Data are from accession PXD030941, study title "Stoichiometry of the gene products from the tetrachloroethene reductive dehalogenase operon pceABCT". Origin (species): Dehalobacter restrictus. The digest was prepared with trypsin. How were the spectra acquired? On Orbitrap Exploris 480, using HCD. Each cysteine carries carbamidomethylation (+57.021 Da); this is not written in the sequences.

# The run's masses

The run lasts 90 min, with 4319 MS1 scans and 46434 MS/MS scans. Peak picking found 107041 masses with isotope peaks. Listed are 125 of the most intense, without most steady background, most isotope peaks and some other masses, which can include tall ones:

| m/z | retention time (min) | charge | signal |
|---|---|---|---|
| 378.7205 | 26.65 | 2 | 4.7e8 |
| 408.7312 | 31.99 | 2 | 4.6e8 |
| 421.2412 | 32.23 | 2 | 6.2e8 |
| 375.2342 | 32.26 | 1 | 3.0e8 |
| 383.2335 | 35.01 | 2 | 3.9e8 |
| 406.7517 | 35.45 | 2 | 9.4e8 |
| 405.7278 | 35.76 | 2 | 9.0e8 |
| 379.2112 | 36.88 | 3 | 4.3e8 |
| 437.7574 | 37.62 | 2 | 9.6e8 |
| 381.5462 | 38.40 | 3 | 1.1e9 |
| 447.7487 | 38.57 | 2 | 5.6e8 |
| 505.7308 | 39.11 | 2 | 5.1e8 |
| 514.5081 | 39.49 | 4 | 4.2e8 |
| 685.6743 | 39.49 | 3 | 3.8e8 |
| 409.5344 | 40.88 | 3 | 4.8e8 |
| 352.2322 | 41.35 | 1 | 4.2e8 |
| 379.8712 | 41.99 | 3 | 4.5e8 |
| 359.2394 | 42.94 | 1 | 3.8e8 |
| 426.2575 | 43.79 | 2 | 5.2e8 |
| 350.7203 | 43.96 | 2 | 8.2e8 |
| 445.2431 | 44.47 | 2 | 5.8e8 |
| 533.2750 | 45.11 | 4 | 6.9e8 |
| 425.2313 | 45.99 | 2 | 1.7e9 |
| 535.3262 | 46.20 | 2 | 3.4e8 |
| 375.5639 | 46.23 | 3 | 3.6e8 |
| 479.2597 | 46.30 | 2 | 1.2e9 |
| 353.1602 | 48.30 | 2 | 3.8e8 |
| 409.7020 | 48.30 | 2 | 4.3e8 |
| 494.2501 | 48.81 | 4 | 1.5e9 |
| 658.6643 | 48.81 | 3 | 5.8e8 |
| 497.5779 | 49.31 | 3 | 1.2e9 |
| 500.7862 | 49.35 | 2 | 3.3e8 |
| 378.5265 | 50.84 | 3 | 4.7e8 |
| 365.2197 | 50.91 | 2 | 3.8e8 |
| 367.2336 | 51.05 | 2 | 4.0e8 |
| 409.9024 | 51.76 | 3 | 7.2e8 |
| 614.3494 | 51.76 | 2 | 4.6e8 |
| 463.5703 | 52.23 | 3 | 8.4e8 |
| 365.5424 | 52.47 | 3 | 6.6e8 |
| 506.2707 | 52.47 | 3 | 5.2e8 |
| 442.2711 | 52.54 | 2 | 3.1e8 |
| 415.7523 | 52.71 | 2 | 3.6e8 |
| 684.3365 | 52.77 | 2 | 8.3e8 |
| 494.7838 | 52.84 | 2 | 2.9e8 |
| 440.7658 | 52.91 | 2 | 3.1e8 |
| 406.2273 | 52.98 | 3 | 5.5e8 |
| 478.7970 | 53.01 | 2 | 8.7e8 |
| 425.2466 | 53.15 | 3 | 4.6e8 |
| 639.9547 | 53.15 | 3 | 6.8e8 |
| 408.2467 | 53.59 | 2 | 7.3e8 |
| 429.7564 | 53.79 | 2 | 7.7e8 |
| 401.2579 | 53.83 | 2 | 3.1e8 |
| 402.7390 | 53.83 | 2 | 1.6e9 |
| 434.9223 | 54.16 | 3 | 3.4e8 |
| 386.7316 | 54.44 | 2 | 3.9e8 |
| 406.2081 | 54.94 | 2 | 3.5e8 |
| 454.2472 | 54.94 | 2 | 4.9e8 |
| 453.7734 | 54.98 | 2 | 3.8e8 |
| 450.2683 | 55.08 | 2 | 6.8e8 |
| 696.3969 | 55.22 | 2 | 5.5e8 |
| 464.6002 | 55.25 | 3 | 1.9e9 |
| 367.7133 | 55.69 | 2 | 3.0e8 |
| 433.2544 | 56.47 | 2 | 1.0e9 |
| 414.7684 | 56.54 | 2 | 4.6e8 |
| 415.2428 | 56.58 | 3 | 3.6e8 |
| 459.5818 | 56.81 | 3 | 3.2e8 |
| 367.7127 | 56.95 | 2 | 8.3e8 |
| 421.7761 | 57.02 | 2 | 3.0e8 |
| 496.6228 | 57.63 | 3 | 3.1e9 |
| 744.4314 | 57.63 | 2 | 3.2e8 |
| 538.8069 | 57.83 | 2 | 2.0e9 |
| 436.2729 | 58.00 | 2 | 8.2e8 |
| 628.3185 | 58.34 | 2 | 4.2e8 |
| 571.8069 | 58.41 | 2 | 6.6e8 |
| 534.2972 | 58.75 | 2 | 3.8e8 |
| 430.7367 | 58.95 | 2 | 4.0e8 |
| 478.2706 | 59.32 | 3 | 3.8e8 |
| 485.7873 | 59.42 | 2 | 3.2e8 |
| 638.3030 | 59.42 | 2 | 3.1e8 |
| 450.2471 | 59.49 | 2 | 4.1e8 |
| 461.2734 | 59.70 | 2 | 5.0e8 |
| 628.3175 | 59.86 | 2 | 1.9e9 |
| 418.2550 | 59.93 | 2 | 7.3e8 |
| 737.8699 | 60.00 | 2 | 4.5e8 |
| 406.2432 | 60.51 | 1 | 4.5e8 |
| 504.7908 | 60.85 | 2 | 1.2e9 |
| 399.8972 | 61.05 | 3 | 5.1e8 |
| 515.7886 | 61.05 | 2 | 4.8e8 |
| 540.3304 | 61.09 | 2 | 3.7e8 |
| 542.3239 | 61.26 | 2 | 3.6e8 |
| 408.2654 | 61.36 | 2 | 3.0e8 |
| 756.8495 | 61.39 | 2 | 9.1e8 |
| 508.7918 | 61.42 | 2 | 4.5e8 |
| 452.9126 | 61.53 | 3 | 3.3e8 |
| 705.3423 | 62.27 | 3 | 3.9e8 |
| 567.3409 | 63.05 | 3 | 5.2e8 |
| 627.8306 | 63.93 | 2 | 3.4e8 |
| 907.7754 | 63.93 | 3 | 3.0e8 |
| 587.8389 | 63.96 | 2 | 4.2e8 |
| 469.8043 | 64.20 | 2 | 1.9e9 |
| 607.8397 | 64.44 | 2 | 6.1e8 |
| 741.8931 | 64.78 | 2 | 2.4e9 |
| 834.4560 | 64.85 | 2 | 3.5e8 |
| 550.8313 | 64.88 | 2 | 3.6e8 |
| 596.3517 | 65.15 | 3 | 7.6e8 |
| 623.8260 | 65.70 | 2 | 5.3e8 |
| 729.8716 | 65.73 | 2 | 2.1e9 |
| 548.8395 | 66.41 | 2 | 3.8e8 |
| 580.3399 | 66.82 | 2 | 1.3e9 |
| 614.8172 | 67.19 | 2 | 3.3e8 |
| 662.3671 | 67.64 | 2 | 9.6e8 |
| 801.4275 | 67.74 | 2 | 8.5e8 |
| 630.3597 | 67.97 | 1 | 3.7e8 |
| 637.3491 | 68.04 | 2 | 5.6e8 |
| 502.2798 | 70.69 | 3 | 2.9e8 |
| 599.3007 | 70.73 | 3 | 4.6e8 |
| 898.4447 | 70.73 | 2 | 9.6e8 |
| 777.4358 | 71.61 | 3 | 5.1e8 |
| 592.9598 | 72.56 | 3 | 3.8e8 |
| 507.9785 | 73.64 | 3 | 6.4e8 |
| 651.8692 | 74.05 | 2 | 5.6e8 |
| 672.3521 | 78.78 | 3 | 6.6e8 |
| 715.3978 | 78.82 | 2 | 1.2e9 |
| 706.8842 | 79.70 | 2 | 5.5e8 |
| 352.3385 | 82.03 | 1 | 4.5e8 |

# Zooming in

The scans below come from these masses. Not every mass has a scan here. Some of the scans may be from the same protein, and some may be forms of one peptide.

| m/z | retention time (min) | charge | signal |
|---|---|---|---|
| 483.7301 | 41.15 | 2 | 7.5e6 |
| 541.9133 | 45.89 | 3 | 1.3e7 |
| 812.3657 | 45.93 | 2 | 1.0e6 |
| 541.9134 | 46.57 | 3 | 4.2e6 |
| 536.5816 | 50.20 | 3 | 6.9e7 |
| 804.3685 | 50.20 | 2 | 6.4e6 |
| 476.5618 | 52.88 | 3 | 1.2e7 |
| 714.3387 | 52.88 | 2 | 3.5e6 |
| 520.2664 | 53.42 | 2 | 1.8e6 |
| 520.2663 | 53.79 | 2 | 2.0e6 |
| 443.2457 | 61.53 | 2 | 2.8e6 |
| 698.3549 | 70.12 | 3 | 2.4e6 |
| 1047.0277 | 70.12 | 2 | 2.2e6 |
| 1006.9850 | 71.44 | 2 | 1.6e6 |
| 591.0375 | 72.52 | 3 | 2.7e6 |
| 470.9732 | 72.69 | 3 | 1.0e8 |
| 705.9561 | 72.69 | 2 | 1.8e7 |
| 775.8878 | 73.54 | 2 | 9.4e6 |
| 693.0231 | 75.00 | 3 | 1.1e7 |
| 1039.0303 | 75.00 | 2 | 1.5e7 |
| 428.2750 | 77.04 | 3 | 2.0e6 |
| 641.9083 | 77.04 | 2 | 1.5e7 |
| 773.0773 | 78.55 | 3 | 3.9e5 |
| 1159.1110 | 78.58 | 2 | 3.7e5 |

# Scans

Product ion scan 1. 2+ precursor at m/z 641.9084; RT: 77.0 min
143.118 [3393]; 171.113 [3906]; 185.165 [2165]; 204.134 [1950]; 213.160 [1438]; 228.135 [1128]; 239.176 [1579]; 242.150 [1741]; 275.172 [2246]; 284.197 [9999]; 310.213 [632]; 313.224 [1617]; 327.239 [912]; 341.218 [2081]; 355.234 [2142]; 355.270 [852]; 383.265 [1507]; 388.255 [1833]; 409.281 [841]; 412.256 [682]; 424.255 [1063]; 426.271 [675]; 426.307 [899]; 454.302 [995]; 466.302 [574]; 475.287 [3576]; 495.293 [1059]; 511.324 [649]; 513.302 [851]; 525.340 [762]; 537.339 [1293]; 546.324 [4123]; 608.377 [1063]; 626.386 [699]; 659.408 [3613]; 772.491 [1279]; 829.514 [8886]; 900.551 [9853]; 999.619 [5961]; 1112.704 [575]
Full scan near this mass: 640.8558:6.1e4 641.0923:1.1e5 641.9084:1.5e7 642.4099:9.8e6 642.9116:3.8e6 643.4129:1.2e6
Annotated peaks:
y2 +GK	204.134
y3 +A	275.172
y4 +L	388.255
y5 +S	475.287
y6 +A	546.324
y7 +L	659.408
y8 +L	772.491
y9 +G	829.514
y10 +A	900.551
y11 +V	999.619
y12 +I	1112.704
b2 +GL	171.113
b3 +I	284.197
b4 +V	383.265
b5 +A	454.302
b6 +G	511.324
a2	143.118
a4	355.270
a5	426.307
int IV-CO	185.165
int IV	213.160
int VAG	228.135
int AGL	242.150
int IVAG	341.218
int AGLL	355.234
Candidate: GLIVAGLLASLAGK
Assignment confidence: almost certain, 99%
From: Aminotransferase class V-fold PLP-dependent enzyme (GQ588_14475, A0A857DK66)

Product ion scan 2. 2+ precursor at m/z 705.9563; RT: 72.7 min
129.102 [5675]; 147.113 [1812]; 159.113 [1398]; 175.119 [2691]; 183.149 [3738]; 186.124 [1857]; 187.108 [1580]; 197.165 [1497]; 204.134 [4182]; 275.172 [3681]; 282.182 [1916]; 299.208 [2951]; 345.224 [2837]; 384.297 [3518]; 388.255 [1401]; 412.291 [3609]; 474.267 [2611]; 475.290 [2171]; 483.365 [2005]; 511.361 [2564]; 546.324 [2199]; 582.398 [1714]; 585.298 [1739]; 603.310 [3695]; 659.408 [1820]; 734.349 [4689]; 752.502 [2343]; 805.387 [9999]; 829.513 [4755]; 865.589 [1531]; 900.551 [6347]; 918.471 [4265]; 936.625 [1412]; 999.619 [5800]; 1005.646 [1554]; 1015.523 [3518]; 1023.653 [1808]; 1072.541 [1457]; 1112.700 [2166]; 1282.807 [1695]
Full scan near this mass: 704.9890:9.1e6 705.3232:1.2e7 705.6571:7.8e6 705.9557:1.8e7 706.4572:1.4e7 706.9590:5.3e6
Against scan 1, this peptide measures about 128.10 Da heavier. Recurring here: scan 1's y4, y5, y6, y7, y9, y10, y11 and y12. Moved by the same mass: that scan's b2 to 299.208 (b3 here), b3 to 412.291 (b4 here), b4 to 511.361 (b5 here), b5 to 582.398 (b6 here).
Annotated peaks:
y1 +K	147.113
y2 +G	204.134
y3 +A	275.172
y4 +L	388.255
y5 +S	475.290
y6 +A	546.324
y7 +L	659.408
y9 +GL	829.513
y10 +A	900.551
y11 +V	999.619
y12 +I	1112.700
y14 +GL	1282.807
b2 +KG	186.124
b3 +L	299.208
b4 +I	412.291
b5 +V	511.361
b6 +A	582.398
b8 +GL	752.502
b9 +L	865.589
b10 +A	936.625
b11 +S	1023.653
y1-H2O	129.102
y2-NH3	187.108
b3-NH3	282.182
b11-H2O	1005.646
a4	384.297
a5	483.365
Candidate: KGLIVAGLLASLAGK
Assignment confidence: almost certain, 99%
From: Aminotransferase class V-fold PLP-dependent enzyme (GQ588_14475, A0A857DK66)

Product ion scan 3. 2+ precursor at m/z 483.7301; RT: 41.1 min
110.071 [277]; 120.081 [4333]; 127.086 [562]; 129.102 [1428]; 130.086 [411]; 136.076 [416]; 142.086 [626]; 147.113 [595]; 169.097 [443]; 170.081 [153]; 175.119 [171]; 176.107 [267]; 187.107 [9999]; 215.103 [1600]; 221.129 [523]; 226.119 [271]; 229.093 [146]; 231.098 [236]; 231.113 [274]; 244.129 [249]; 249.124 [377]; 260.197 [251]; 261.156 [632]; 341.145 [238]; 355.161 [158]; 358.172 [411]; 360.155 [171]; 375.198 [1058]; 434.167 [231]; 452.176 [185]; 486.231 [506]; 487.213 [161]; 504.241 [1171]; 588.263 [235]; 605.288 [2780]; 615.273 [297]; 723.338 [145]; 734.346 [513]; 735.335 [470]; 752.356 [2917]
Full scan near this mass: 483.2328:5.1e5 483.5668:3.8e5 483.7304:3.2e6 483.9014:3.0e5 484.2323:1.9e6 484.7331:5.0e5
Annotated peaks:
y1 +K	147.113
y2 +N	261.156
y3 +N	375.198
y4 +E	504.241
y5 +T	605.288
y6 +F	752.356
b2 +DV	215.103
y1-H2O	129.102
y1-NH3	130.086
y2-NH3	244.129
y3-NH3	358.172
y4-H2O	486.231
y4-NH3	487.213
y5-NH3	588.263
y6-H2O	734.346
y6-NH3	735.335
a2	187.107
int FT-CO	221.129
int NN	229.093
int TE	231.098
int FT-H2O	231.113
int FT	249.124
immonium F	120.081
Candidate: DVFTENNK
Assignment confidence: almost certain, 99%
From: Aminotransferase class V-fold PLP-dependent enzyme (GQ588_14475, A0A857DK66)

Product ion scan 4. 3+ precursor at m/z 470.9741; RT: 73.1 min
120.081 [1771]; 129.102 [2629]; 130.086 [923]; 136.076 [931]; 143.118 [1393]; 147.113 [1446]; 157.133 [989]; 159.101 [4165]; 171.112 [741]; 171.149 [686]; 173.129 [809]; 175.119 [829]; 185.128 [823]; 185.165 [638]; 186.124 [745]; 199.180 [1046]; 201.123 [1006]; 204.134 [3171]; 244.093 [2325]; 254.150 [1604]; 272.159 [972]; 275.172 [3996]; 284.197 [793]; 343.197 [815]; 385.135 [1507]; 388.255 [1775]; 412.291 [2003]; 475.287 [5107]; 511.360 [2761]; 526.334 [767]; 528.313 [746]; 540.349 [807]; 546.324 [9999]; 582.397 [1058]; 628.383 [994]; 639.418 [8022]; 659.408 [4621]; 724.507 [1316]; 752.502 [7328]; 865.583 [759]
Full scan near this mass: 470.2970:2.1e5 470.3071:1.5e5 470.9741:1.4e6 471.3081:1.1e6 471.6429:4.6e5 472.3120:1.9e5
The same neutral mass as scan 2, at another charge and at about the same time. Shared peaks include scan 2's b9, y1, y2, y3, y4, y5, y6 and y7.
Annotated peaks:
y1 +K	147.113
y2 +G	204.134
y3 +A	275.172
y4 +L	388.255
y5 +S	475.287
y6 +A	546.324
y7 +L	659.408
b2 +KG	186.124
b4 +LI	412.291
b5 +V	511.360
b6 +A	582.397
b7 +G	639.418
b8 +L	752.502
b9 +L	865.583
y1-H2O	129.102
y1-NH3	130.086
y6-H2O	528.313
a8	724.507
int GL-CO	143.118
int LA-CO	157.133
int GL	171.112
int SL-CO	173.129
int LA	185.128
int SL	201.123
int LAS-H2O	254.150
int LAS	272.159
int GLI	284.197
int ASLA	343.197
Candidate: KGLIVAGLLASLAGK
Assignment confidence: almost certain, 99%
From: Aminotransferase class V-fold PLP-dependent enzyme (GQ588_14475, A0A857DK66)

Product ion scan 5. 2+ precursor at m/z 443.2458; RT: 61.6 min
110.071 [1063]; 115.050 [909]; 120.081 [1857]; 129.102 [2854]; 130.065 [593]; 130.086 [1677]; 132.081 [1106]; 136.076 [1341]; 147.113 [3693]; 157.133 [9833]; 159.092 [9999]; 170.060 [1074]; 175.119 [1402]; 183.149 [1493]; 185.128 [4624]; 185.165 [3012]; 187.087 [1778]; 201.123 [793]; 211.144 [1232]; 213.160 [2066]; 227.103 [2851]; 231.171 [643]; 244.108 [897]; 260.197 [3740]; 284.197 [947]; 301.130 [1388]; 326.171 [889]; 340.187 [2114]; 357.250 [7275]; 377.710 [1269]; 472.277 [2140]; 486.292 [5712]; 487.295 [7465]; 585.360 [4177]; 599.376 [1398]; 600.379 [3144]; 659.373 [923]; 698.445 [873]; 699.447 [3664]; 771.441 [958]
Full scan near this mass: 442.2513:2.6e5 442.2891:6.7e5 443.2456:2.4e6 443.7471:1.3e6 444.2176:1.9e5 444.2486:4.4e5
Annotated peaks:
y1 +K	147.113
y2 +L	260.197
y3 +P	357.250
y4 +D	472.277
y5 +L	585.360
y6 +W	771.441
b2 +GG	115.050
b3 +W	301.130
y1-H2O	129.102
y1-NH3	130.086
y6-NH3²⁺	377.710
int LDP	326.171
immonium W	159.092
Candidate: GGWLDPLK
Assignment confidence: almost certain, 99%
From: Imidazole glycerol phosphate synthase subunit HisH (hisH, A0A857DJZ0)

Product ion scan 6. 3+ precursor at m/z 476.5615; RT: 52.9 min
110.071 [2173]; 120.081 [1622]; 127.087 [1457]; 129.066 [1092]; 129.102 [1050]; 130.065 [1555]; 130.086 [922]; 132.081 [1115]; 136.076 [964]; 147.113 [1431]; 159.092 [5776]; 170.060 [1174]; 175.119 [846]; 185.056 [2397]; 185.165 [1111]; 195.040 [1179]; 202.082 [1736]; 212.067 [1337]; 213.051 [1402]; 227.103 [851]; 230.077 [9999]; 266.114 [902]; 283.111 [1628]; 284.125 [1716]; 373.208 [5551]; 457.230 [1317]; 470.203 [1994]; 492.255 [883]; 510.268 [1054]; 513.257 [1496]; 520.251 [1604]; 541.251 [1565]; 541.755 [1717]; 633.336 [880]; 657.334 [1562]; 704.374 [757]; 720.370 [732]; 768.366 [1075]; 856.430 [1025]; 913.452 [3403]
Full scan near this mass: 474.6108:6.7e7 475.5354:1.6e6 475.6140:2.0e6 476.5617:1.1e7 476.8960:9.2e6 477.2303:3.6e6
Annotated peaks:
y1 +K	147.113
y3 +PE	373.208
y4 +H	510.268
y5 +F	657.334
y7 +AQ	856.430
y8 +G	913.452
y8²⁺	457.230
b2 +DN	230.077
y1-H2O	129.102
y1-NH3	130.086
y4-H2O	492.255
y6-NH3	768.366
y9-NH3²⁺	541.755
b2-H2O	212.067
b2-NH3	213.051
a2	202.082
int GA	129.066
int PE	227.103
immonium H	110.071
immonium F	120.081
immonium W	159.092
Candidate: DNVWGAQFHPEK
Assignment confidence: almost certain, 99%
From: Imidazole glycerol phosphate synthase subunit HisH (hisH, A0A857DJZ0)

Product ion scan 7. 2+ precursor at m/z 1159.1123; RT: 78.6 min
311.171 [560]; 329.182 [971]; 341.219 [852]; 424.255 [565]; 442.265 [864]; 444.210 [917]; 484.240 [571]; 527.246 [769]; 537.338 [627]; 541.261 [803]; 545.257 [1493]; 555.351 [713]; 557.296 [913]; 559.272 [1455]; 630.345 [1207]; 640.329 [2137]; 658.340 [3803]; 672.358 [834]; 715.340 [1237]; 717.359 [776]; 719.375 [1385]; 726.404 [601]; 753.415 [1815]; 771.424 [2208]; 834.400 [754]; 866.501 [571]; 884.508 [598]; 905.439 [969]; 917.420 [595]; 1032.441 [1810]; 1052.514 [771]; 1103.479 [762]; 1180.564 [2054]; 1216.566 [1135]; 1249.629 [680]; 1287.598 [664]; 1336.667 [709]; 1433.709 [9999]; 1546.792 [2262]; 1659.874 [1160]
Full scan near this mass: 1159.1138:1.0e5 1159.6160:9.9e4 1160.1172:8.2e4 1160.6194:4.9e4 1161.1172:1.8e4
Annotated peaks:
y7	719.375
y8 +D	834.400
y9 +A	905.439
y10 +F	1052.514
y12 +GA	1180.564
y14 +GV	1336.667
y15 +P	1433.709
y15²⁺	717.359
y16 +L	1546.792
y17 +I	1659.874
b6	559.272
b7 +V	658.340
b8 +I	771.424
b9 +L	884.508
b5-H2O	484.240
b6-H2O	541.261
b8-H2O	753.415
b9-H2O	866.501
a7	630.345
int PGVG	311.171
int TAGV	329.182
int AGVI	341.219
Candidate: LTDTAGVILPGVGAFADAMDALAK
Assignment confidence: highly likely, 90%
From: Imidazole glycerol phosphate synthase subunit HisH (hisH, A0A857DJZ0)

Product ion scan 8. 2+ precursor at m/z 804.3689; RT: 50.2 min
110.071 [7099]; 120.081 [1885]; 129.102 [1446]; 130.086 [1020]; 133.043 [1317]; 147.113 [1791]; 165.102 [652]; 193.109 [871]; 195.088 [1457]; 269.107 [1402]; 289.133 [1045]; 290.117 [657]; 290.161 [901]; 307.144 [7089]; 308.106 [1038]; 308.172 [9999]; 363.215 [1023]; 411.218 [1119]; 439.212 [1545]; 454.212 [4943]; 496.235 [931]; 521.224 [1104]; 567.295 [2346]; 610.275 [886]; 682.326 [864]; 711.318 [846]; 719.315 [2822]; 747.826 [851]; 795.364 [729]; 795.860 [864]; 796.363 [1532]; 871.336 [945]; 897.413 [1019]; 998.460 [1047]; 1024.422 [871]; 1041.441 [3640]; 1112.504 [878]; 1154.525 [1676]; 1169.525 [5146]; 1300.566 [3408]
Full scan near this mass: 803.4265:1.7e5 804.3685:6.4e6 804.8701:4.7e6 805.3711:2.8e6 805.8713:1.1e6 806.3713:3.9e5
Annotated peaks:
y1 +K	147.113
y2 +C	307.144
y3 +F	454.212
y4 +I	567.295
y5 +D	682.326
y6 +N	796.363
y7 +T	897.413
y8 +T	998.460
y9 +N	1112.504
y10 +G	1169.525
y11 +M	1300.566
y12²⁺ +H	719.315
y13²⁺ +G	747.826
b3 +LGH	308.172
b4 +M	439.212
b5 +G	496.235
b6 +N	610.275
b7 +T	711.318
b10 +TND	1041.441
b10²⁺	521.224
b11 +I	1154.525
y1-H2O	129.102
y1-NH3	130.086
y2-H2O	289.133
y2-NH3	290.117
b3-H2O	290.161
b10-NH3	1024.422
a4	411.218
prec-H2O²⁺	795.364
prec-NH3²⁺	795.860
int GH	195.088
int HM	269.107
int FC	308.106
immonium H	110.071
immonium F	120.081
immonium C(cam)	133.043
Candidate: LGHMGNTTNDIFCK
Assignment confidence: almost certain, 99%
From: Aminotransferase class V-fold PLP-dependent enzyme (GQ588_14475, A0A857DK66)

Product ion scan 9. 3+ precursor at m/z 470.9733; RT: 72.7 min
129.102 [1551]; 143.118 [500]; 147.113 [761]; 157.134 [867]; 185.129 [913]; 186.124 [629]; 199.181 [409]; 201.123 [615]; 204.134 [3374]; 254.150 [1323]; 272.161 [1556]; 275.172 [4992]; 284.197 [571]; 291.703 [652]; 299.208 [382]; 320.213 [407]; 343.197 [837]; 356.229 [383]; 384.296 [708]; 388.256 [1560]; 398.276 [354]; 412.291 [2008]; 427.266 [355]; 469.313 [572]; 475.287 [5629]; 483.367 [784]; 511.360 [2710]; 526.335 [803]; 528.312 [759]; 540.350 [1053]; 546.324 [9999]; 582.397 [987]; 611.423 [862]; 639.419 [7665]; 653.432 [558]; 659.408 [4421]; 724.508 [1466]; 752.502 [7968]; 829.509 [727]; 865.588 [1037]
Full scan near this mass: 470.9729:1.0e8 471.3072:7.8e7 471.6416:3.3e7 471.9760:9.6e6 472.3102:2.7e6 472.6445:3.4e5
The same neutral mass as scan 2, at another charge and at about the same time. The peaks in common include scan 2's y1, y2, y3, y4, y5, y6, y7 and y9.
Annotated peaks:
y1 +K	147.113
y2 +G	204.134
y3 +A	275.172
y4 +L	388.256
y5 +S	475.287
y6 +A	546.324
y7 +L	659.408
y9 +GL	829.509
b2 +KG	186.124
b3 +L	299.208
b4 +I	412.291
b5 +V	511.360
b6 +A	582.397
b6²⁺	291.703
b7 +G	639.419
b7²⁺	320.213
b8 +L	752.502
b9 +L	865.588
y1-H2O	129.102
y6-H2O	528.312
a4	384.296
a5	483.367
a7	611.423
a8	724.508
int LA-CO	157.134
int LA	185.129
int SL	201.123
int LAS-H2O	254.150
int LAS	272.161
int GLI	284.197
int ASLA	343.197
Candidate: KGLIVAGLLASLAGK
Assignment confidence: almost certain, 99%
From: Aminotransferase class V-fold PLP-dependent enzyme (GQ588_14475, A0A857DK66)

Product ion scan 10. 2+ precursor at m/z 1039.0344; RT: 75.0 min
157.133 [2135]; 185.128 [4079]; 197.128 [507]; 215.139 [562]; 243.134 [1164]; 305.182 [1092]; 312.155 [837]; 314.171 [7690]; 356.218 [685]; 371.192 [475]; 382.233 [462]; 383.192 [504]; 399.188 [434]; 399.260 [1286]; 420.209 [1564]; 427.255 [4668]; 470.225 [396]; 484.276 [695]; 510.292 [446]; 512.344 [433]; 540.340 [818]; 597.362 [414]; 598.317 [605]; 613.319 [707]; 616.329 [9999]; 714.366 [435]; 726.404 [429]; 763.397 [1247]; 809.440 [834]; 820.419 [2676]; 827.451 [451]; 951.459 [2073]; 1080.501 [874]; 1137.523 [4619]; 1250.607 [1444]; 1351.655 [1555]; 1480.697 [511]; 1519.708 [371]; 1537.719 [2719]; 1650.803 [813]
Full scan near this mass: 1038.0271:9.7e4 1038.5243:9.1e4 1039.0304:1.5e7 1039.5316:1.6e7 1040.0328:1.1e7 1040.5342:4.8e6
Annotated peaks:
y3 +SAK	305.182
y4 +D	420.209
y6 +PV	616.329
y7 +F	763.397
y8 +G	820.419
y9 +M	951.459
y10 +E	1080.501
y11 +G	1137.523
y12 +L	1250.607
y13 +T	1351.655
y14 +E	1480.697
y15 +G	1537.719
y16 +I	1650.803
b2 +AL	185.128
b3 +E	314.171
b4 +I	427.255
b5 +I	540.340
b6 +G	597.362
b7 +E	726.404
b8 +T	827.451
y6-H2O	598.317
y15-H2O	1519.708
b8-H2O	809.440
a2	157.133
a4	399.260
a5	512.344
int PV	197.128
int TL	215.139
int LE	243.134
int PVD	312.155
int LEI	356.218
int PVDS	399.188
int PVDSA	470.225
Candidate: ALEIIGETLGEMGFPVDSAK
Assignment confidence: almost certain, 99%
From: Aminotransferase class V-fold PLP-dependent enzyme (GQ588_14475, A0A857DK66)

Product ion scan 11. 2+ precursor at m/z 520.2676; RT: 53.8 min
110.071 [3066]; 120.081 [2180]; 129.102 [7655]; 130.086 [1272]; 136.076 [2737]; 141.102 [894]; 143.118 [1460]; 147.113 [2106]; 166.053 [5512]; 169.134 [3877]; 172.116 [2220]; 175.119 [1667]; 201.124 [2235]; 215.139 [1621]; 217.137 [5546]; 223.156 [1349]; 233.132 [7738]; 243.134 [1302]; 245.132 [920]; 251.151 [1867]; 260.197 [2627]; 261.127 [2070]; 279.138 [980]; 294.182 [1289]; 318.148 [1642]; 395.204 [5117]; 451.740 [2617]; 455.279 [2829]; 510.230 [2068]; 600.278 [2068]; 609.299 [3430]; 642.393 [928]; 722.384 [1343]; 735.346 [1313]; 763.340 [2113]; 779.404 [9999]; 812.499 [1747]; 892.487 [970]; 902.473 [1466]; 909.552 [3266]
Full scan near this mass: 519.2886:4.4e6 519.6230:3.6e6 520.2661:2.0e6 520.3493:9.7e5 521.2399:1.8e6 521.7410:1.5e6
Annotated peaks:
y1 +R	175.119
y3 +YG	395.204
y4 +D	510.230
y5 +V	609.299
y6 +I	722.384
y7 +G	779.404
y8 +I	892.487
b2 +M(+15.99)I	261.127
b3 +G	318.148
a2	233.132
immonium Y	136.076
Candidate: M(+15.99)IGIVDYGR
Assignment confidence: almost certain, 99%
From: Imidazole glycerol phosphate synthase subunit HisH (hisH, A0A857DJZ0)

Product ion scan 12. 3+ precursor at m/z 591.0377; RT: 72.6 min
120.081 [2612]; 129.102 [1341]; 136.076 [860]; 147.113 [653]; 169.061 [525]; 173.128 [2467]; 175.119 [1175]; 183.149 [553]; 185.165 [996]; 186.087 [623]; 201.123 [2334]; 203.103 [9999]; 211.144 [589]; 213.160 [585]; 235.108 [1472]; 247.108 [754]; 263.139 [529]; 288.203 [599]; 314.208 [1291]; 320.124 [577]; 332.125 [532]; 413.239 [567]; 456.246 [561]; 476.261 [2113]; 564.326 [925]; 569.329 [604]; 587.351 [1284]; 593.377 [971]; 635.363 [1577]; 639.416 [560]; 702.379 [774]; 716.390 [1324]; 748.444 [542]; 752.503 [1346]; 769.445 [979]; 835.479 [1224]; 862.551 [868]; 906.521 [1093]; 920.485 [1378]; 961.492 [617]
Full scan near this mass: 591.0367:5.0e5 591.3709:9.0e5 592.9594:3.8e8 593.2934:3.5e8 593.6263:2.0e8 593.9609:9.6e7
Relative to scan 4, this peptide measures about 360.19 Da heavier. The peaks in common include scan 4's b7 and b8. Shifted by that mass: scan 4's y2 to 564.326 (y5 here), y3 to 635.363 (y6 here), y4 to 748.444 (y7 here), y5 to 835.479 (y8 here), y6 to 906.521 (y9 here).
Annotated peaks:
y1 +R	175.119
y5	564.326
y6 +A	635.363
y7 +L	748.444
y8 +S	835.479
y9 +A	906.521
b7	639.416
b8 +L	752.503
immonium F	120.081
Candidate: KGLIVAGLLASLAGKGFR
Assignment confidence: highly likely, 90%
From: Aminotransferase class V-fold PLP-dependent enzyme (GQ588_14475, A0A857DK66)

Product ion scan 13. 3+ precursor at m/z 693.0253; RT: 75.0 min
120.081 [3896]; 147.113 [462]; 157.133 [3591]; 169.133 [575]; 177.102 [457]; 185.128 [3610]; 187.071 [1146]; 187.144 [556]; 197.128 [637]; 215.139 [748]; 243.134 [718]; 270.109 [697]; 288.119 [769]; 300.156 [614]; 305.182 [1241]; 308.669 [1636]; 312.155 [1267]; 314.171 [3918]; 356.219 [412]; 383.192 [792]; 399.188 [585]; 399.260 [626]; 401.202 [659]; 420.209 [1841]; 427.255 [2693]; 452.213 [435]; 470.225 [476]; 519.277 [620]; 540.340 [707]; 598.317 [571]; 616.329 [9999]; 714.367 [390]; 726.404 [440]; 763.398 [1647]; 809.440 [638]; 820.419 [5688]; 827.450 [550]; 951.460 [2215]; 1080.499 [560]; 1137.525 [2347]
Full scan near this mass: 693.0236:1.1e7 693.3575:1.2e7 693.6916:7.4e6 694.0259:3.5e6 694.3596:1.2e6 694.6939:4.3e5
The same neutral mass as scan 10, in a different charge state and at about the same time. Recurring here: that scan's y3, y4, y6, y7, y8, y9, y10 and y11.
Annotated peaks:
y1 +K	147.113
y3 +SA	305.182
y4 +D	420.209
y5 +V	519.277
y6 +P	616.329
y6²⁺	308.669
y7 +F	763.398
y8 +G	820.419
y9 +M	951.460
y10 +E	1080.499
y11 +G	1137.525
b2 +AL	185.128
b3 +E	314.171
b4 +I	427.255
b5 +I	540.340
b7 +GE	726.404
b8 +T	827.450
y6-H2O	598.317
y6-NH3²⁺	300.156
b8-H2O	809.440
a2	157.133
a4	399.260
int PV-CO	169.133
int GE	187.071
int TL-CO	187.144
int PV	197.128
int TL	215.139
int LE	243.134
int GET-H2O	270.109
int GET	288.119
int PVD	312.155
int LEI	356.219
int PVDS	399.188
int IGET	401.202
int PVDSA	470.225
immonium F	120.081
Candidate: ALEIIGETLGEMGFPVDSAK
Assignment confidence: almost certain, 99%
From: Aminotransferase class V-fold PLP-dependent enzyme (GQ588_14475, A0A857DK66)

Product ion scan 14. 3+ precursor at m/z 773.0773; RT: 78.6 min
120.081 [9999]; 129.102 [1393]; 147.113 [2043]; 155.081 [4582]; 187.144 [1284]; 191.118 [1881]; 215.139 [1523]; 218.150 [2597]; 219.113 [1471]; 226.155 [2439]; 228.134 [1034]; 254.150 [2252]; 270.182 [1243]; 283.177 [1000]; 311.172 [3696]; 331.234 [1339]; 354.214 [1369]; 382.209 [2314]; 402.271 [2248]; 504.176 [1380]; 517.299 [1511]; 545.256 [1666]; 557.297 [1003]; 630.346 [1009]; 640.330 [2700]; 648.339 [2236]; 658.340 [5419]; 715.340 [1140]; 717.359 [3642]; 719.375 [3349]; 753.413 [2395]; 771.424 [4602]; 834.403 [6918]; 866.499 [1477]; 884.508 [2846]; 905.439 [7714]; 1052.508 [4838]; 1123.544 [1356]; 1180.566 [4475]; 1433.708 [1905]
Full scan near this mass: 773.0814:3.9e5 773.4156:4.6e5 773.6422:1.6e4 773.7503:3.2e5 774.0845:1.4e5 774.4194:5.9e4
The same neutral mass as scan 7, in a different charge state and at about the same time. The peaks in common include scan 7's b9, y7, y8, y9, y10, y12, y15 and y15²⁺.
Annotated peaks:
y1 +K	147.113
y2 +A	218.150
y3 +L	331.234
y4 +A	402.271
y5 +D	517.299
y6 +M	648.339
y7 +A	719.375
y8 +D	834.403
y9 +A	905.439
y10 +F	1052.508
y11 +A	1123.544
y12 +G	1180.566
y15 +PGV	1433.708
y15²⁺	717.359
b2 +LT	215.139
b7	658.340
b8 +I	771.424
b9 +L	884.508
y1-H2O	129.102
b8-H2O	753.413
b9-H2O	866.499
a2	187.144
a7	630.346
int PG	155.081
int AF-CO	191.118
int AF	219.113
int AGV	228.134
int PGV	254.150
int GVI	270.182
int PGVG	311.172
int PGVGA	382.209
immonium F	120.081
Candidate: LTDTAGVILPGVGAFADAMDALAK
Assignment confidence: almost certain, 99%
From: Imidazole glycerol phosphate synthase subunit HisH (hisH, A0A857DJZ0)

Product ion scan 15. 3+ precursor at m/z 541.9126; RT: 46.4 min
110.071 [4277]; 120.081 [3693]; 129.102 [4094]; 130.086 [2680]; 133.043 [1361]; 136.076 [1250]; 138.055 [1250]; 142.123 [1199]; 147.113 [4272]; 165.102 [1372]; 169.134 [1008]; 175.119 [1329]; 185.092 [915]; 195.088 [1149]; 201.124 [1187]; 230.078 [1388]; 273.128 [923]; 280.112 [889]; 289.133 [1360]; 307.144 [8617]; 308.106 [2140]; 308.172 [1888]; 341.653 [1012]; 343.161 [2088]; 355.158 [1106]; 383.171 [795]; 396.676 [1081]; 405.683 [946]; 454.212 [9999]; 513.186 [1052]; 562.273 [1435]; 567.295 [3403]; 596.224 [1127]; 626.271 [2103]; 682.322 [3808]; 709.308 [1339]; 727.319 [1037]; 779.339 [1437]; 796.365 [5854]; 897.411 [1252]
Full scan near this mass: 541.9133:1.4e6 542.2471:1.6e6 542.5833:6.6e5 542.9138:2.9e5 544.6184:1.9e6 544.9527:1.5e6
Against scan 8, this peptide measures about 15.99 Da heavier. Recurring here: that scan's b3, y1, y2, y3, y4, y5, y6 and y7. Moved by the same mass: scan 8's b6 to 626.271, b7 to 727.319.
Annotated peaks:
y1 +K	147.113
y2 +C	307.144
y3 +F	454.212
y4 +I	567.295
y5 +D	682.322
y6 +N	796.365
y7 +T	897.411
b3 +LGH	308.172
b6 +M(+15.99)GN	626.271
b7 +T	727.319
y1-H2O	129.102
y1-NH3	130.086
y2-H2O	289.133
y6-NH3	779.339
b6-CH4SO	562.273
b7-H2O	709.308
b7-H2O²⁺	355.158
b8-H2O²⁺	405.683
int GH	195.088
int ND	230.078
int FC-CO	280.112
int FC	308.106
int NDI	343.161
immonium H	110.071
immonium F	120.081
immonium C(cam)	133.043
Candidate: LGHM(+15.99)GNTTNDIFCK
Assignment confidence: almost certain, 99%
From: Aminotransferase class V-fold PLP-dependent enzyme (GQ588_14475, A0A857DK66)

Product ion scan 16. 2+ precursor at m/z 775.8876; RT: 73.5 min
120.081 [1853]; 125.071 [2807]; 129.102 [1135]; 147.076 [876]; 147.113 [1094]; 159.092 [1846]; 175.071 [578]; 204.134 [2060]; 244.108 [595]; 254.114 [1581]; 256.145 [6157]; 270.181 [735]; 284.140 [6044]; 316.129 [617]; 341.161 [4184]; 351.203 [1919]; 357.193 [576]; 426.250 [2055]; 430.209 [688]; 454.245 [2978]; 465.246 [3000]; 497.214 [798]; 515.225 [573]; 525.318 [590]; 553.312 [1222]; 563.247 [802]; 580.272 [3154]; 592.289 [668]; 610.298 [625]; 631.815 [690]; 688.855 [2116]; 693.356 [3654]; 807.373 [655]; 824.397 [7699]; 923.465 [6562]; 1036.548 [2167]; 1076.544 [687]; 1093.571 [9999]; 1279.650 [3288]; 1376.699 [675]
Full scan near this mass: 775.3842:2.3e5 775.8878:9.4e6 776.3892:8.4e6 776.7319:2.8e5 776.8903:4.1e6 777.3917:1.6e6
Annotated peaks:
y1 +K	147.113
y2 +G	204.134
y3 +F	351.203
y4 +N	465.246
y5 +D	580.272
y6 +L	693.356
y7 +M	824.397
y8 +V	923.465
y9 +L	1036.548
y10 +G	1093.571
y11 +W	1279.650
y12 +P	1376.699
y12²⁺	688.855
b2 +SS	175.071
b5 +PWG	515.225
y1-H2O	129.102
y5-NH3	563.247
y7-NH3	807.373
y10-NH3	1076.544
y11-NH3²⁺	631.815
b3-H2O	254.114
b5-H2O	497.214
b6-H2O	610.298
a2	147.076
int WG	244.108
int PW-CO	256.145
int GLV	270.181
int PW	284.140
int PWG	341.161
int WGL	357.193
int PWGL	454.245
int PWGLV	553.312
immonium F	120.081
immonium W	159.092
Candidate: SSPWGLVMLDNFGK
Assignment confidence: almost certain, 99%
From: Imidazole glycerol phosphate synthase subunit HisH (hisH, A0A857DJZ0)

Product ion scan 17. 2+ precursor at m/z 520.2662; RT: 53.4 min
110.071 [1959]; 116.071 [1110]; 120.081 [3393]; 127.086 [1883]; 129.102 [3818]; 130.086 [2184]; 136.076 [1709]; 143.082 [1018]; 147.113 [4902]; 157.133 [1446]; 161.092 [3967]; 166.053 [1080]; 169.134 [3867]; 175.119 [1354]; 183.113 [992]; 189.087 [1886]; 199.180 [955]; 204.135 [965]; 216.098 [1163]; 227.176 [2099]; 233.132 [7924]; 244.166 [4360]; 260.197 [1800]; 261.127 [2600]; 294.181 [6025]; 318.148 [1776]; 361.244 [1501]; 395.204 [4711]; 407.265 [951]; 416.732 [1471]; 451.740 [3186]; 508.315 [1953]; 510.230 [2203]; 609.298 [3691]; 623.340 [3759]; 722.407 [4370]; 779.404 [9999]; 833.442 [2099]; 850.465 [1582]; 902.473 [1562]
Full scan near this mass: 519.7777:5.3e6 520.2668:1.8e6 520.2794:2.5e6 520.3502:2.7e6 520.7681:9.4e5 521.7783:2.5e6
Same precursor as scan 11 and at about the same time. Shared peaks include scan 11's b2, b3, y1, y3, y4, y5 and y7.
Annotated peaks:
y1 +R	175.119
y3 +YG	395.204
y4 +D	510.230
y5 +V	609.298
y7 +GI	779.404
b2 +M(+15.99)I	261.127
b3 +G	318.148
a2	233.132
immonium Y	136.076
Candidate: M(+15.99)IGIVDYGR
Assignment confidence: almost certain, 99%
From: Imidazole glycerol phosphate synthase subunit HisH (hisH, A0A857DJZ0)
Another precursor seems to contribute: TSQVDFTLK [z=2] - y1 147.113, b2 189.087, y2 260.197, y3 361.244, y4 508.315, y5 623.340, y6 722.407, y7 850.465

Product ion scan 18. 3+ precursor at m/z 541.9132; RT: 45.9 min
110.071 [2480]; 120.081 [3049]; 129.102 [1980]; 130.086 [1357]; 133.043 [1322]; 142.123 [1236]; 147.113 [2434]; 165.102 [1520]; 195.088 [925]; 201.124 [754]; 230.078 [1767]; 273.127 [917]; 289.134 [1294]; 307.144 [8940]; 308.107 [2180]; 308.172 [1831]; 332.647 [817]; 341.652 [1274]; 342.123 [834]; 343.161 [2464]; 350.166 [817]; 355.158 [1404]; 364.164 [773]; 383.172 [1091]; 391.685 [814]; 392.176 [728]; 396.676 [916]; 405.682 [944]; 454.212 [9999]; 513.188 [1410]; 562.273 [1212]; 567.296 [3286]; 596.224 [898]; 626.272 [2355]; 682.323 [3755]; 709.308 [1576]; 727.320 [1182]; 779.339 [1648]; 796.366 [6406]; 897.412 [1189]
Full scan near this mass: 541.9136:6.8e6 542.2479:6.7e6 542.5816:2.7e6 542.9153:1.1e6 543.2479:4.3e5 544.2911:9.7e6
Same precursor as scan 15 and at about the same time. The peaks in common include scan 15's b7, y1, y2, y3, y4, y5, y6 and y7.
Annotated peaks:
y1 +K	147.113
y2 +C	307.144
y3 +F	454.212
y4 +I	567.296
y5 +D	682.323
y6 +N	796.366
y7 +T	897.412
b3 +LGH	308.172
b6 +M(+15.99)GN	626.272
b7 +T	727.320
b7²⁺	364.164
y1-H2O	129.102
y1-NH3	130.086
y2-H2O	289.134
y6-NH3	779.339
b6-CH4SO	562.273
b7-H2O	709.308
b7-H2O²⁺	355.158
b8-H2O²⁺	405.682
int GH	195.088
int ND	230.078
int FC	308.107
int GHM(+15.99)	342.123
int NDI	343.161
immonium H	110.071
immonium F	120.081
immonium C(cam)	133.043
Candidate: LGHM(+15.99)GNTTNDIFCK
Assignment confidence: almost certain, 99%
From: Aminotransferase class V-fold PLP-dependent enzyme (GQ588_14475, A0A857DK66)

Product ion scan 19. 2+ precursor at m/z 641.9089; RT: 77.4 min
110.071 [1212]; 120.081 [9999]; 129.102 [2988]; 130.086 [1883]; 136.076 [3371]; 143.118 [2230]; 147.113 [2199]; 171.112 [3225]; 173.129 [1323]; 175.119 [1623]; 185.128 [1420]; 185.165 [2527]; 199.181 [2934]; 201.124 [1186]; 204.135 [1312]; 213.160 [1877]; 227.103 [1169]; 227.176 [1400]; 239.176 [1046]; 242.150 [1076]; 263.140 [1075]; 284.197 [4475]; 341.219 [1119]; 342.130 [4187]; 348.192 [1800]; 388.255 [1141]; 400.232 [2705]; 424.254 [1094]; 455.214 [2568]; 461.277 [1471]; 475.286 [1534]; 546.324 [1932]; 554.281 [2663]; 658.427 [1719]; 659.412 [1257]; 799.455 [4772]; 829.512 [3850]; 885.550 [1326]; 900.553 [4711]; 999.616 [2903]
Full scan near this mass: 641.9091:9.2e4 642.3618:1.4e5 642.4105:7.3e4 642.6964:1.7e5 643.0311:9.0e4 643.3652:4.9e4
Same precursor as scan 1 and at about the same time. Shared peaks include scan 1's y2, y4, y5, y6, y7, y9, y10 and y11.
Annotated peaks:
y1 +K	147.113
y2 +G	204.135
y4 +LA	388.255
y5 +S	475.286
y6 +A	546.324
y7 +L	659.412
y9 +GL	829.512
y10 +A	900.553
y11 +V	999.616
b2 +GL	171.112
b3 +I	284.197
y1-H2O	129.102
y1-NH3	130.086
a2	143.118
int AGL	242.150
int IVAG	341.219
Candidate: GLIVAGLLASLAGK
Assignment confidence: almost certain, 99%
From: Aminotransferase class V-fold PLP-dependent enzyme (GQ588_14475, A0A857DK66)

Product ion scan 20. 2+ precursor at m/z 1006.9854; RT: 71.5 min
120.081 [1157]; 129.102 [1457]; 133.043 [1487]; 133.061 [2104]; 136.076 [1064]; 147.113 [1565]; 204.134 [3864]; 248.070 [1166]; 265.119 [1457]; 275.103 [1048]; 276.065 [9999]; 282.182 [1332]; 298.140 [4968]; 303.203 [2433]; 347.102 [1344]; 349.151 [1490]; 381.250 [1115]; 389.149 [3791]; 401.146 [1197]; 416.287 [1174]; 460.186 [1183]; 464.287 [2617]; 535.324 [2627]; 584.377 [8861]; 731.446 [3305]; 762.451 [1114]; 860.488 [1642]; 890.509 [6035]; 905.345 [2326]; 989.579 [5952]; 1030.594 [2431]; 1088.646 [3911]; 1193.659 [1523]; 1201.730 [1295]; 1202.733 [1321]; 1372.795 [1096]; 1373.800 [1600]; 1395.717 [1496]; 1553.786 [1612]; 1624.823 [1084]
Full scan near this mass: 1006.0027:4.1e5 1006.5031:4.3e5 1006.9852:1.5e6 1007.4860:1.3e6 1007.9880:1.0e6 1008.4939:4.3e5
Annotated peaks:
y1 +K	147.113
y2 +G	204.134
y3 +V	303.203
y4 +L	416.287
y6 +PA	584.377
y7 +F	731.446
y8 +E	860.488
y10 +GL	1030.594
y11 +Y	1193.659
y13 +SD	1395.717
y15 +GT	1553.786
y16 +A	1624.823
b2 +DC	276.065
b3 +I	389.149
b4 +A	460.186
y1-H2O	129.102
a2	248.070
int PAL	282.182
int PALV	381.250
immonium F	120.081
immonium C(cam)	133.043
immonium Y	136.076
Candidate: DCIAGTSDYGLEFPALVGK
Assignment confidence: almost certain, 99%
From: Imidazole glycerol phosphate synthase subunit HisH (hisH, A0A857DJZ0)
Another precursor seems to contribute: EYGCEGNLVVGANIAGFLK [z=2] - y4 464.287, y5 535.324, y7 762.451, y9 890.509, y10 989.579, y11 1088.646, y12 1201.730, y14 1372.795

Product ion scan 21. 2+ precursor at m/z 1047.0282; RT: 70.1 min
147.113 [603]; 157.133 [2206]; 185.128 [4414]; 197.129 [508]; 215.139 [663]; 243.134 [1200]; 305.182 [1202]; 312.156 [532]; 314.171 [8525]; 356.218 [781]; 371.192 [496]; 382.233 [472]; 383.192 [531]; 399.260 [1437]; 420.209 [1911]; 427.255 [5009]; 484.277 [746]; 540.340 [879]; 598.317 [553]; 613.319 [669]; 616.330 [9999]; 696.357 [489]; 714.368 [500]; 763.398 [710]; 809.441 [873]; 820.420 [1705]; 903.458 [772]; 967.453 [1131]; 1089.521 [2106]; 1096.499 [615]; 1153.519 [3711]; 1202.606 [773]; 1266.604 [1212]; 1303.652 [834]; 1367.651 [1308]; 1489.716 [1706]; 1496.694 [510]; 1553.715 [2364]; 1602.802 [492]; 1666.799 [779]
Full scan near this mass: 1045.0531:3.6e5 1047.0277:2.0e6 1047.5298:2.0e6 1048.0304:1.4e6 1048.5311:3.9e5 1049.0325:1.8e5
Relative to scan 10, this peptide measures about 15.99 Da heavier. Shared peaks include that scan's b3, b4, b5, y3, y4, y6, y7 and y8. Moved by the same mass: scan 10's y9 to 967.453, y10 to 1096.499, y11 to 1153.519, y12 to 1266.604, y13 to 1367.651.
Annotated peaks:
y1 +K	147.113
y3 +SA	305.182
y4 +D	420.209
y6 +PV	616.330
y7 +F	763.398
y8 +G	820.420
y9 +M(+15.99)	967.453
y10 +E	1096.499
y11 +G	1153.519
y12 +L	1266.604
y13 +T	1367.651
y14 +E	1496.694
y15 +G	1553.715
y16 +I	1666.799
b2 +AL	185.128
b3 +E	314.171
b4 +I	427.255
b5 +I	540.340
y6-H2O	598.317
y9-CH4SO	903.458
y11-CH4SO	1089.521
y12-CH4SO	1202.606
y13-CH4SO	1303.652
y15-CH4SO	1489.716
y16-CH4SO	1602.802
b8-H2O	809.441
a2	157.133
a4	399.260
int PV	197.129
int TL	215.139
int LE	243.134
int PVD	312.156
int LEI	356.218
Candidate: ALEIIGETLGEM(+15.99)GFPVDSAK
Assignment confidence: almost certain, 99%
From: Aminotransferase class V-fold PLP-dependent enzyme (GQ588_14475, A0A857DK66)

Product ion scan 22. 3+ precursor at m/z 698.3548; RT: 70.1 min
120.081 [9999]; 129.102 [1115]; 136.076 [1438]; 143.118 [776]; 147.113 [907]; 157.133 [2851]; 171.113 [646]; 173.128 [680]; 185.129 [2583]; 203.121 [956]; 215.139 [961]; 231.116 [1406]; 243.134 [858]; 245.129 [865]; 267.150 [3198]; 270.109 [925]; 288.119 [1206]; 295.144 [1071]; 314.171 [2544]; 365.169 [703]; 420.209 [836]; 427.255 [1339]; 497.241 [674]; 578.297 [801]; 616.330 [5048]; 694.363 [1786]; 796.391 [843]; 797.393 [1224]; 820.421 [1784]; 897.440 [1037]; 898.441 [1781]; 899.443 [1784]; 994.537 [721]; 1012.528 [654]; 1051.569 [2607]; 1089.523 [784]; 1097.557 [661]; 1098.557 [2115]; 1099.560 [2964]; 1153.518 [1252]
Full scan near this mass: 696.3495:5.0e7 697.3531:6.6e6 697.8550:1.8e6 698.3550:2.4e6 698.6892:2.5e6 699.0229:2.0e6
The same neutral mass as scan 21, in a different charge state and at about the same time. Shared peaks include that scan's b2, b3, b4, y1, y4, y6, y8 and y11.
Annotated peaks:
y1 +K	147.113
y4 +DSA	420.209
y6 +PV	616.330
y8 +GF	820.421
y11 +GEM(+15.99)	1153.518
b2 +AL	185.129
b3 +E	314.171
b4 +I	427.255
y1-H2O	129.102
y11-CH4SO	1089.523
a2	157.133
int IG-CO	143.118
int IG	171.113
int TL	215.139
int LE	243.134
int FP	245.129
int GET-H2O	270.109
int GET	288.119
immonium F	120.081
Candidate: ALEIIGETLGEM(+15.99)GFPVDSAK
Assignment confidence: highly likely, 90%
From: Aminotransferase class V-fold PLP-dependent enzyme (GQ588_14475, A0A857DK66)

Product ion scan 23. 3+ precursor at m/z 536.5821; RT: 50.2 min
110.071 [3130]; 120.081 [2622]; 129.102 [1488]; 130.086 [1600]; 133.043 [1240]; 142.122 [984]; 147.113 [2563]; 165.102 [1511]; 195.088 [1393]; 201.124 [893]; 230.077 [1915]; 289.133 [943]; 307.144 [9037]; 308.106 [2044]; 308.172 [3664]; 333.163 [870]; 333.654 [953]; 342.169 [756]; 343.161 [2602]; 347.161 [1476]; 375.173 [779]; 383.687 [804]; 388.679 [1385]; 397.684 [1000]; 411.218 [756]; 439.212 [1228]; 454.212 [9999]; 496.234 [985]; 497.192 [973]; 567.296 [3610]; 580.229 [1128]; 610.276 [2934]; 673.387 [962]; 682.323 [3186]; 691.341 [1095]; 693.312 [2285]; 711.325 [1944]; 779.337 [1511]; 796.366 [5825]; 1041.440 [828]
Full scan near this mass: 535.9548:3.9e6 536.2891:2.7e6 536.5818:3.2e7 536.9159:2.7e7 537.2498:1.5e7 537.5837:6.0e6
The same neutral mass as scan 8, at another charge and at about the same time. Recurring here: scan 8's b7, b10, y1, y2, y3, y4, y5 and y6.
Annotated peaks:
y1 +K	147.113
y2 +C	307.144
y3 +F	454.212
y4 +I	567.296
y5 +D	682.323
y6 +N	796.366
b3 +LGH	308.172
b4 +M	439.212
b5 +G	496.234
b6 +N	610.276
b7 +T	711.325
b10 +TND	1041.440
y1-H2O	129.102
y1-NH3	130.086
y2-H2O	289.133
y6-NH3	779.337
b7-H2O	693.312
b7-H2O²⁺	347.161
b8-H2O²⁺	397.684
a4	411.218
int GH	195.088
int ND	230.077
int FC	308.106
int NDI	343.161
immonium H	110.071
immonium F	120.081
immonium C(cam)	133.043
Candidate: LGHMGNTTNDIFCK
Assignment confidence: almost certain, 99%
From: Aminotransferase class V-fold PLP-dependent enzyme (GQ588_14475, A0A857DK66)

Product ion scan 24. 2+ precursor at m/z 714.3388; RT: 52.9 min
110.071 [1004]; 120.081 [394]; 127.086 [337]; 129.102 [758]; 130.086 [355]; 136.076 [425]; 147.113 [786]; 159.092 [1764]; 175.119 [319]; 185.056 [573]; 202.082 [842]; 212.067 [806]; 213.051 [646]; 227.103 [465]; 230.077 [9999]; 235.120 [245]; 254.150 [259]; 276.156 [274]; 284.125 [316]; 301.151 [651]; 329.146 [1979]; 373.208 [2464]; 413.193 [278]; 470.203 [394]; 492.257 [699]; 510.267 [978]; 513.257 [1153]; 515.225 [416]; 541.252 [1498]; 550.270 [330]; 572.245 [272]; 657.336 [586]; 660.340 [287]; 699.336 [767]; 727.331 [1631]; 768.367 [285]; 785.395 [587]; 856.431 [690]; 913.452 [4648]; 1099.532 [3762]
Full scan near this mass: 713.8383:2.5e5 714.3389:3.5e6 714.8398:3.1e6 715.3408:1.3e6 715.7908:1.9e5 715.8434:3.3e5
The same neutral mass as scan 6, in a different charge state and at about the same time. Recurring here: that scan's b2, y1, y3, y4, y5, y7 and y8.
Annotated peaks:
y1 +K	147.113
y2 +E	276.156
y3 +P	373.208
y4 +H	510.267
y5 +F	657.336
y6 +Q	785.395
y7 +A	856.431
y8 +G	913.452
y9 +W	1099.532
y9²⁺	550.270
b2 +DN	230.077
b3 +V	329.146
b4 +W	515.225
b5 +G	572.245
y1-H2O	129.102
y1-NH3	130.086
y4-H2O	492.257
y6-NH3	768.367
b2-H2O	212.067
b2-NH3	213.051
a2	202.082
a3	301.151
int PE	227.103
int HP	235.120
int QFH	413.193
immonium H	110.071
immonium F	120.081
immonium W	159.092
Candidate: DNVWGAQFHPEK
Assignment confidence: almost certain, 99%
From: Imidazole glycerol phosphate synthase subunit HisH (hisH, A0A857DJZ0)

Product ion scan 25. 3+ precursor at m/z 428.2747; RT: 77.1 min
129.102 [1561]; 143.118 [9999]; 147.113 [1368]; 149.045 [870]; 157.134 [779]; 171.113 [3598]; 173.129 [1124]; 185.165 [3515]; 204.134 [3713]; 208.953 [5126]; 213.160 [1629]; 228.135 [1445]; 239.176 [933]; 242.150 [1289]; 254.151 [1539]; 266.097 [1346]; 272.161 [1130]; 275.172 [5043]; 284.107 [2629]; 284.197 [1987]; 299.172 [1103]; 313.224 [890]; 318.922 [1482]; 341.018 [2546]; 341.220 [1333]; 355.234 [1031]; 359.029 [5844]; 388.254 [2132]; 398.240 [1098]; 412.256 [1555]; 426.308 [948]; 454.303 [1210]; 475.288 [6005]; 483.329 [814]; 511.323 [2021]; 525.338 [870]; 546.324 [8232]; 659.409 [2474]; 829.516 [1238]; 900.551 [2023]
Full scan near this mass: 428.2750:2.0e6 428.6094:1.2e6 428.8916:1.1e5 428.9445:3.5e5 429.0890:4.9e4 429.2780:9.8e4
Same neutral mass as scan 1, in a different charge state and at about the same time. Recurring here: that scan's y2, y3, y4, y5, y6, y7, y9 and y10.
Annotated peaks:
y1 +K	147.113
y2 +G	204.134
y3 +A	275.172
y4 +L	388.254
y5 +S	475.288
y6 +A	546.324
y7 +L	659.409
y9 +GL	829.516
y10 +A	900.551
b2 +GL	171.113
b3 +I	284.197
b5 +VA	454.303
b6 +G	511.323
y1-H2O	129.102
a2	143.118
a5	426.308
a6	483.329
int IV-CO	185.165
int IV	213.160
int VAG	228.135
int AGL	242.150
int LAS-H2O	254.151
int LAS	272.161
int IVAG	341.220
int AGLL	355.234
Candidate: GLIVAGLLASLAGK
Assignment confidence: almost certain, 99%
From: Aminotransferase class V-fold PLP-dependent enzyme (GQ588_14475, A0A857DK66)

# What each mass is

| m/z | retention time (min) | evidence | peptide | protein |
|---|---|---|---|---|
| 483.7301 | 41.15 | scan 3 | DVFTENNK | Aminotransferase class V-fold PLP-dependent enzyme (A0A857DK66) |
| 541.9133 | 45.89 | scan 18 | LGHM(+15.99)GNTTNDIFCK | Aminotransferase class V-fold PLP-dependent enzyme (A0A857DK66) |
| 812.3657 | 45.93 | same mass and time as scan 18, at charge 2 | LGHM(+15.99)GNTTNDIFCK | Aminotransferase class V-fold PLP-dependent enzyme (A0A857DK66) |
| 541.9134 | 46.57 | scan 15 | LGHM(+15.99)GNTTNDIFCK | Aminotransferase class V-fold PLP-dependent enzyme (A0A857DK66) |
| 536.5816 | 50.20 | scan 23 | LGHMGNTTNDIFCK | Aminotransferase class V-fold PLP-dependent enzyme (A0A857DK66) |
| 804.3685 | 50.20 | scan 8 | LGHMGNTTNDIFCK | Aminotransferase class V-fold PLP-dependent enzyme (A0A857DK66) |
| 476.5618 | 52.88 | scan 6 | DNVWGAQFHPEK | hisH |
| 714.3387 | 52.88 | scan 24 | DNVWGAQFHPEK | hisH |
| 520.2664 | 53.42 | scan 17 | M(+15.99)IGIVDYGR | hisH |
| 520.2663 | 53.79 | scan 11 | M(+15.99)IGIVDYGR | hisH |
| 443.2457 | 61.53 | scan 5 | GGWLDPLK | hisH |
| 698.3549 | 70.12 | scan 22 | ALEIIGETLGEM(+15.99)GFPVDSAK | Aminotransferase class V-fold PLP-dependent enzyme (A0A857DK66) |
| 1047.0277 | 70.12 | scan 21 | ALEIIGETLGEM(+15.99)GFPVDSAK | Aminotransferase class V-fold PLP-dependent enzyme (A0A857DK66) |
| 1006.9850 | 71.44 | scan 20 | DCIAGTSDYGLEFPALVGK | hisH |
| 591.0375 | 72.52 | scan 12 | KGLIVAGLLASLAGKGFR | Aminotransferase class V-fold PLP-dependent enzyme (A0A857DK66) |
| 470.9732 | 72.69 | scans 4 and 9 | KGLIVAGLLASLAGK | Aminotransferase class V-fold PLP-dependent enzyme (A0A857DK66) |
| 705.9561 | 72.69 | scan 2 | KGLIVAGLLASLAGK | Aminotransferase class V-fold PLP-dependent enzyme (A0A857DK66) |
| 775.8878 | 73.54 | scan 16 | SSPWGLVMLDNFGK | hisH |
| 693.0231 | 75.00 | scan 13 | ALEIIGETLGEMGFPVDSAK | Aminotransferase class V-fold PLP-dependent enzyme (A0A857DK66) |
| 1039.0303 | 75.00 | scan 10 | ALEIIGETLGEMGFPVDSAK | Aminotransferase class V-fold PLP-dependent enzyme (A0A857DK66) |
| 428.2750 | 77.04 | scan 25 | GLIVAGLLASLAGK | Aminotransferase class V-fold PLP-dependent enzyme (A0A857DK66) |
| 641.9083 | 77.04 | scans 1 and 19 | GLIVAGLLASLAGK | Aminotransferase class V-fold PLP-dependent enzyme (A0A857DK66) |
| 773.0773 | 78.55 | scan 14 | LTDTAGVILPGVGAFADAMDALAK | hisH |
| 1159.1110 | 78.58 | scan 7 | LTDTAGVILPGVGAFADAMDALAK | hisH |

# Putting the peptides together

- Scans 1, 2, 3, 4, 8, 9, 10, 12, 13, 15, 18, 19, 21, 22, 23 and 25: 6 peptides of Aminotransferase class V-fold PLP-dependent enzyme (GQ588_14475, A0A857DK66). These scans cover residues 324-375 and 382-389 of its 389 residues.
- Scans 5, 6, 7, 11, 14, 16, 17, 20 and 24: 6 peptides of Imidazole glycerol phosphate synthase subunit HisH (hisH, A0A857DJZ0). These scans cover residues 1-9, 35-66 and 154-198 of its 203 residues.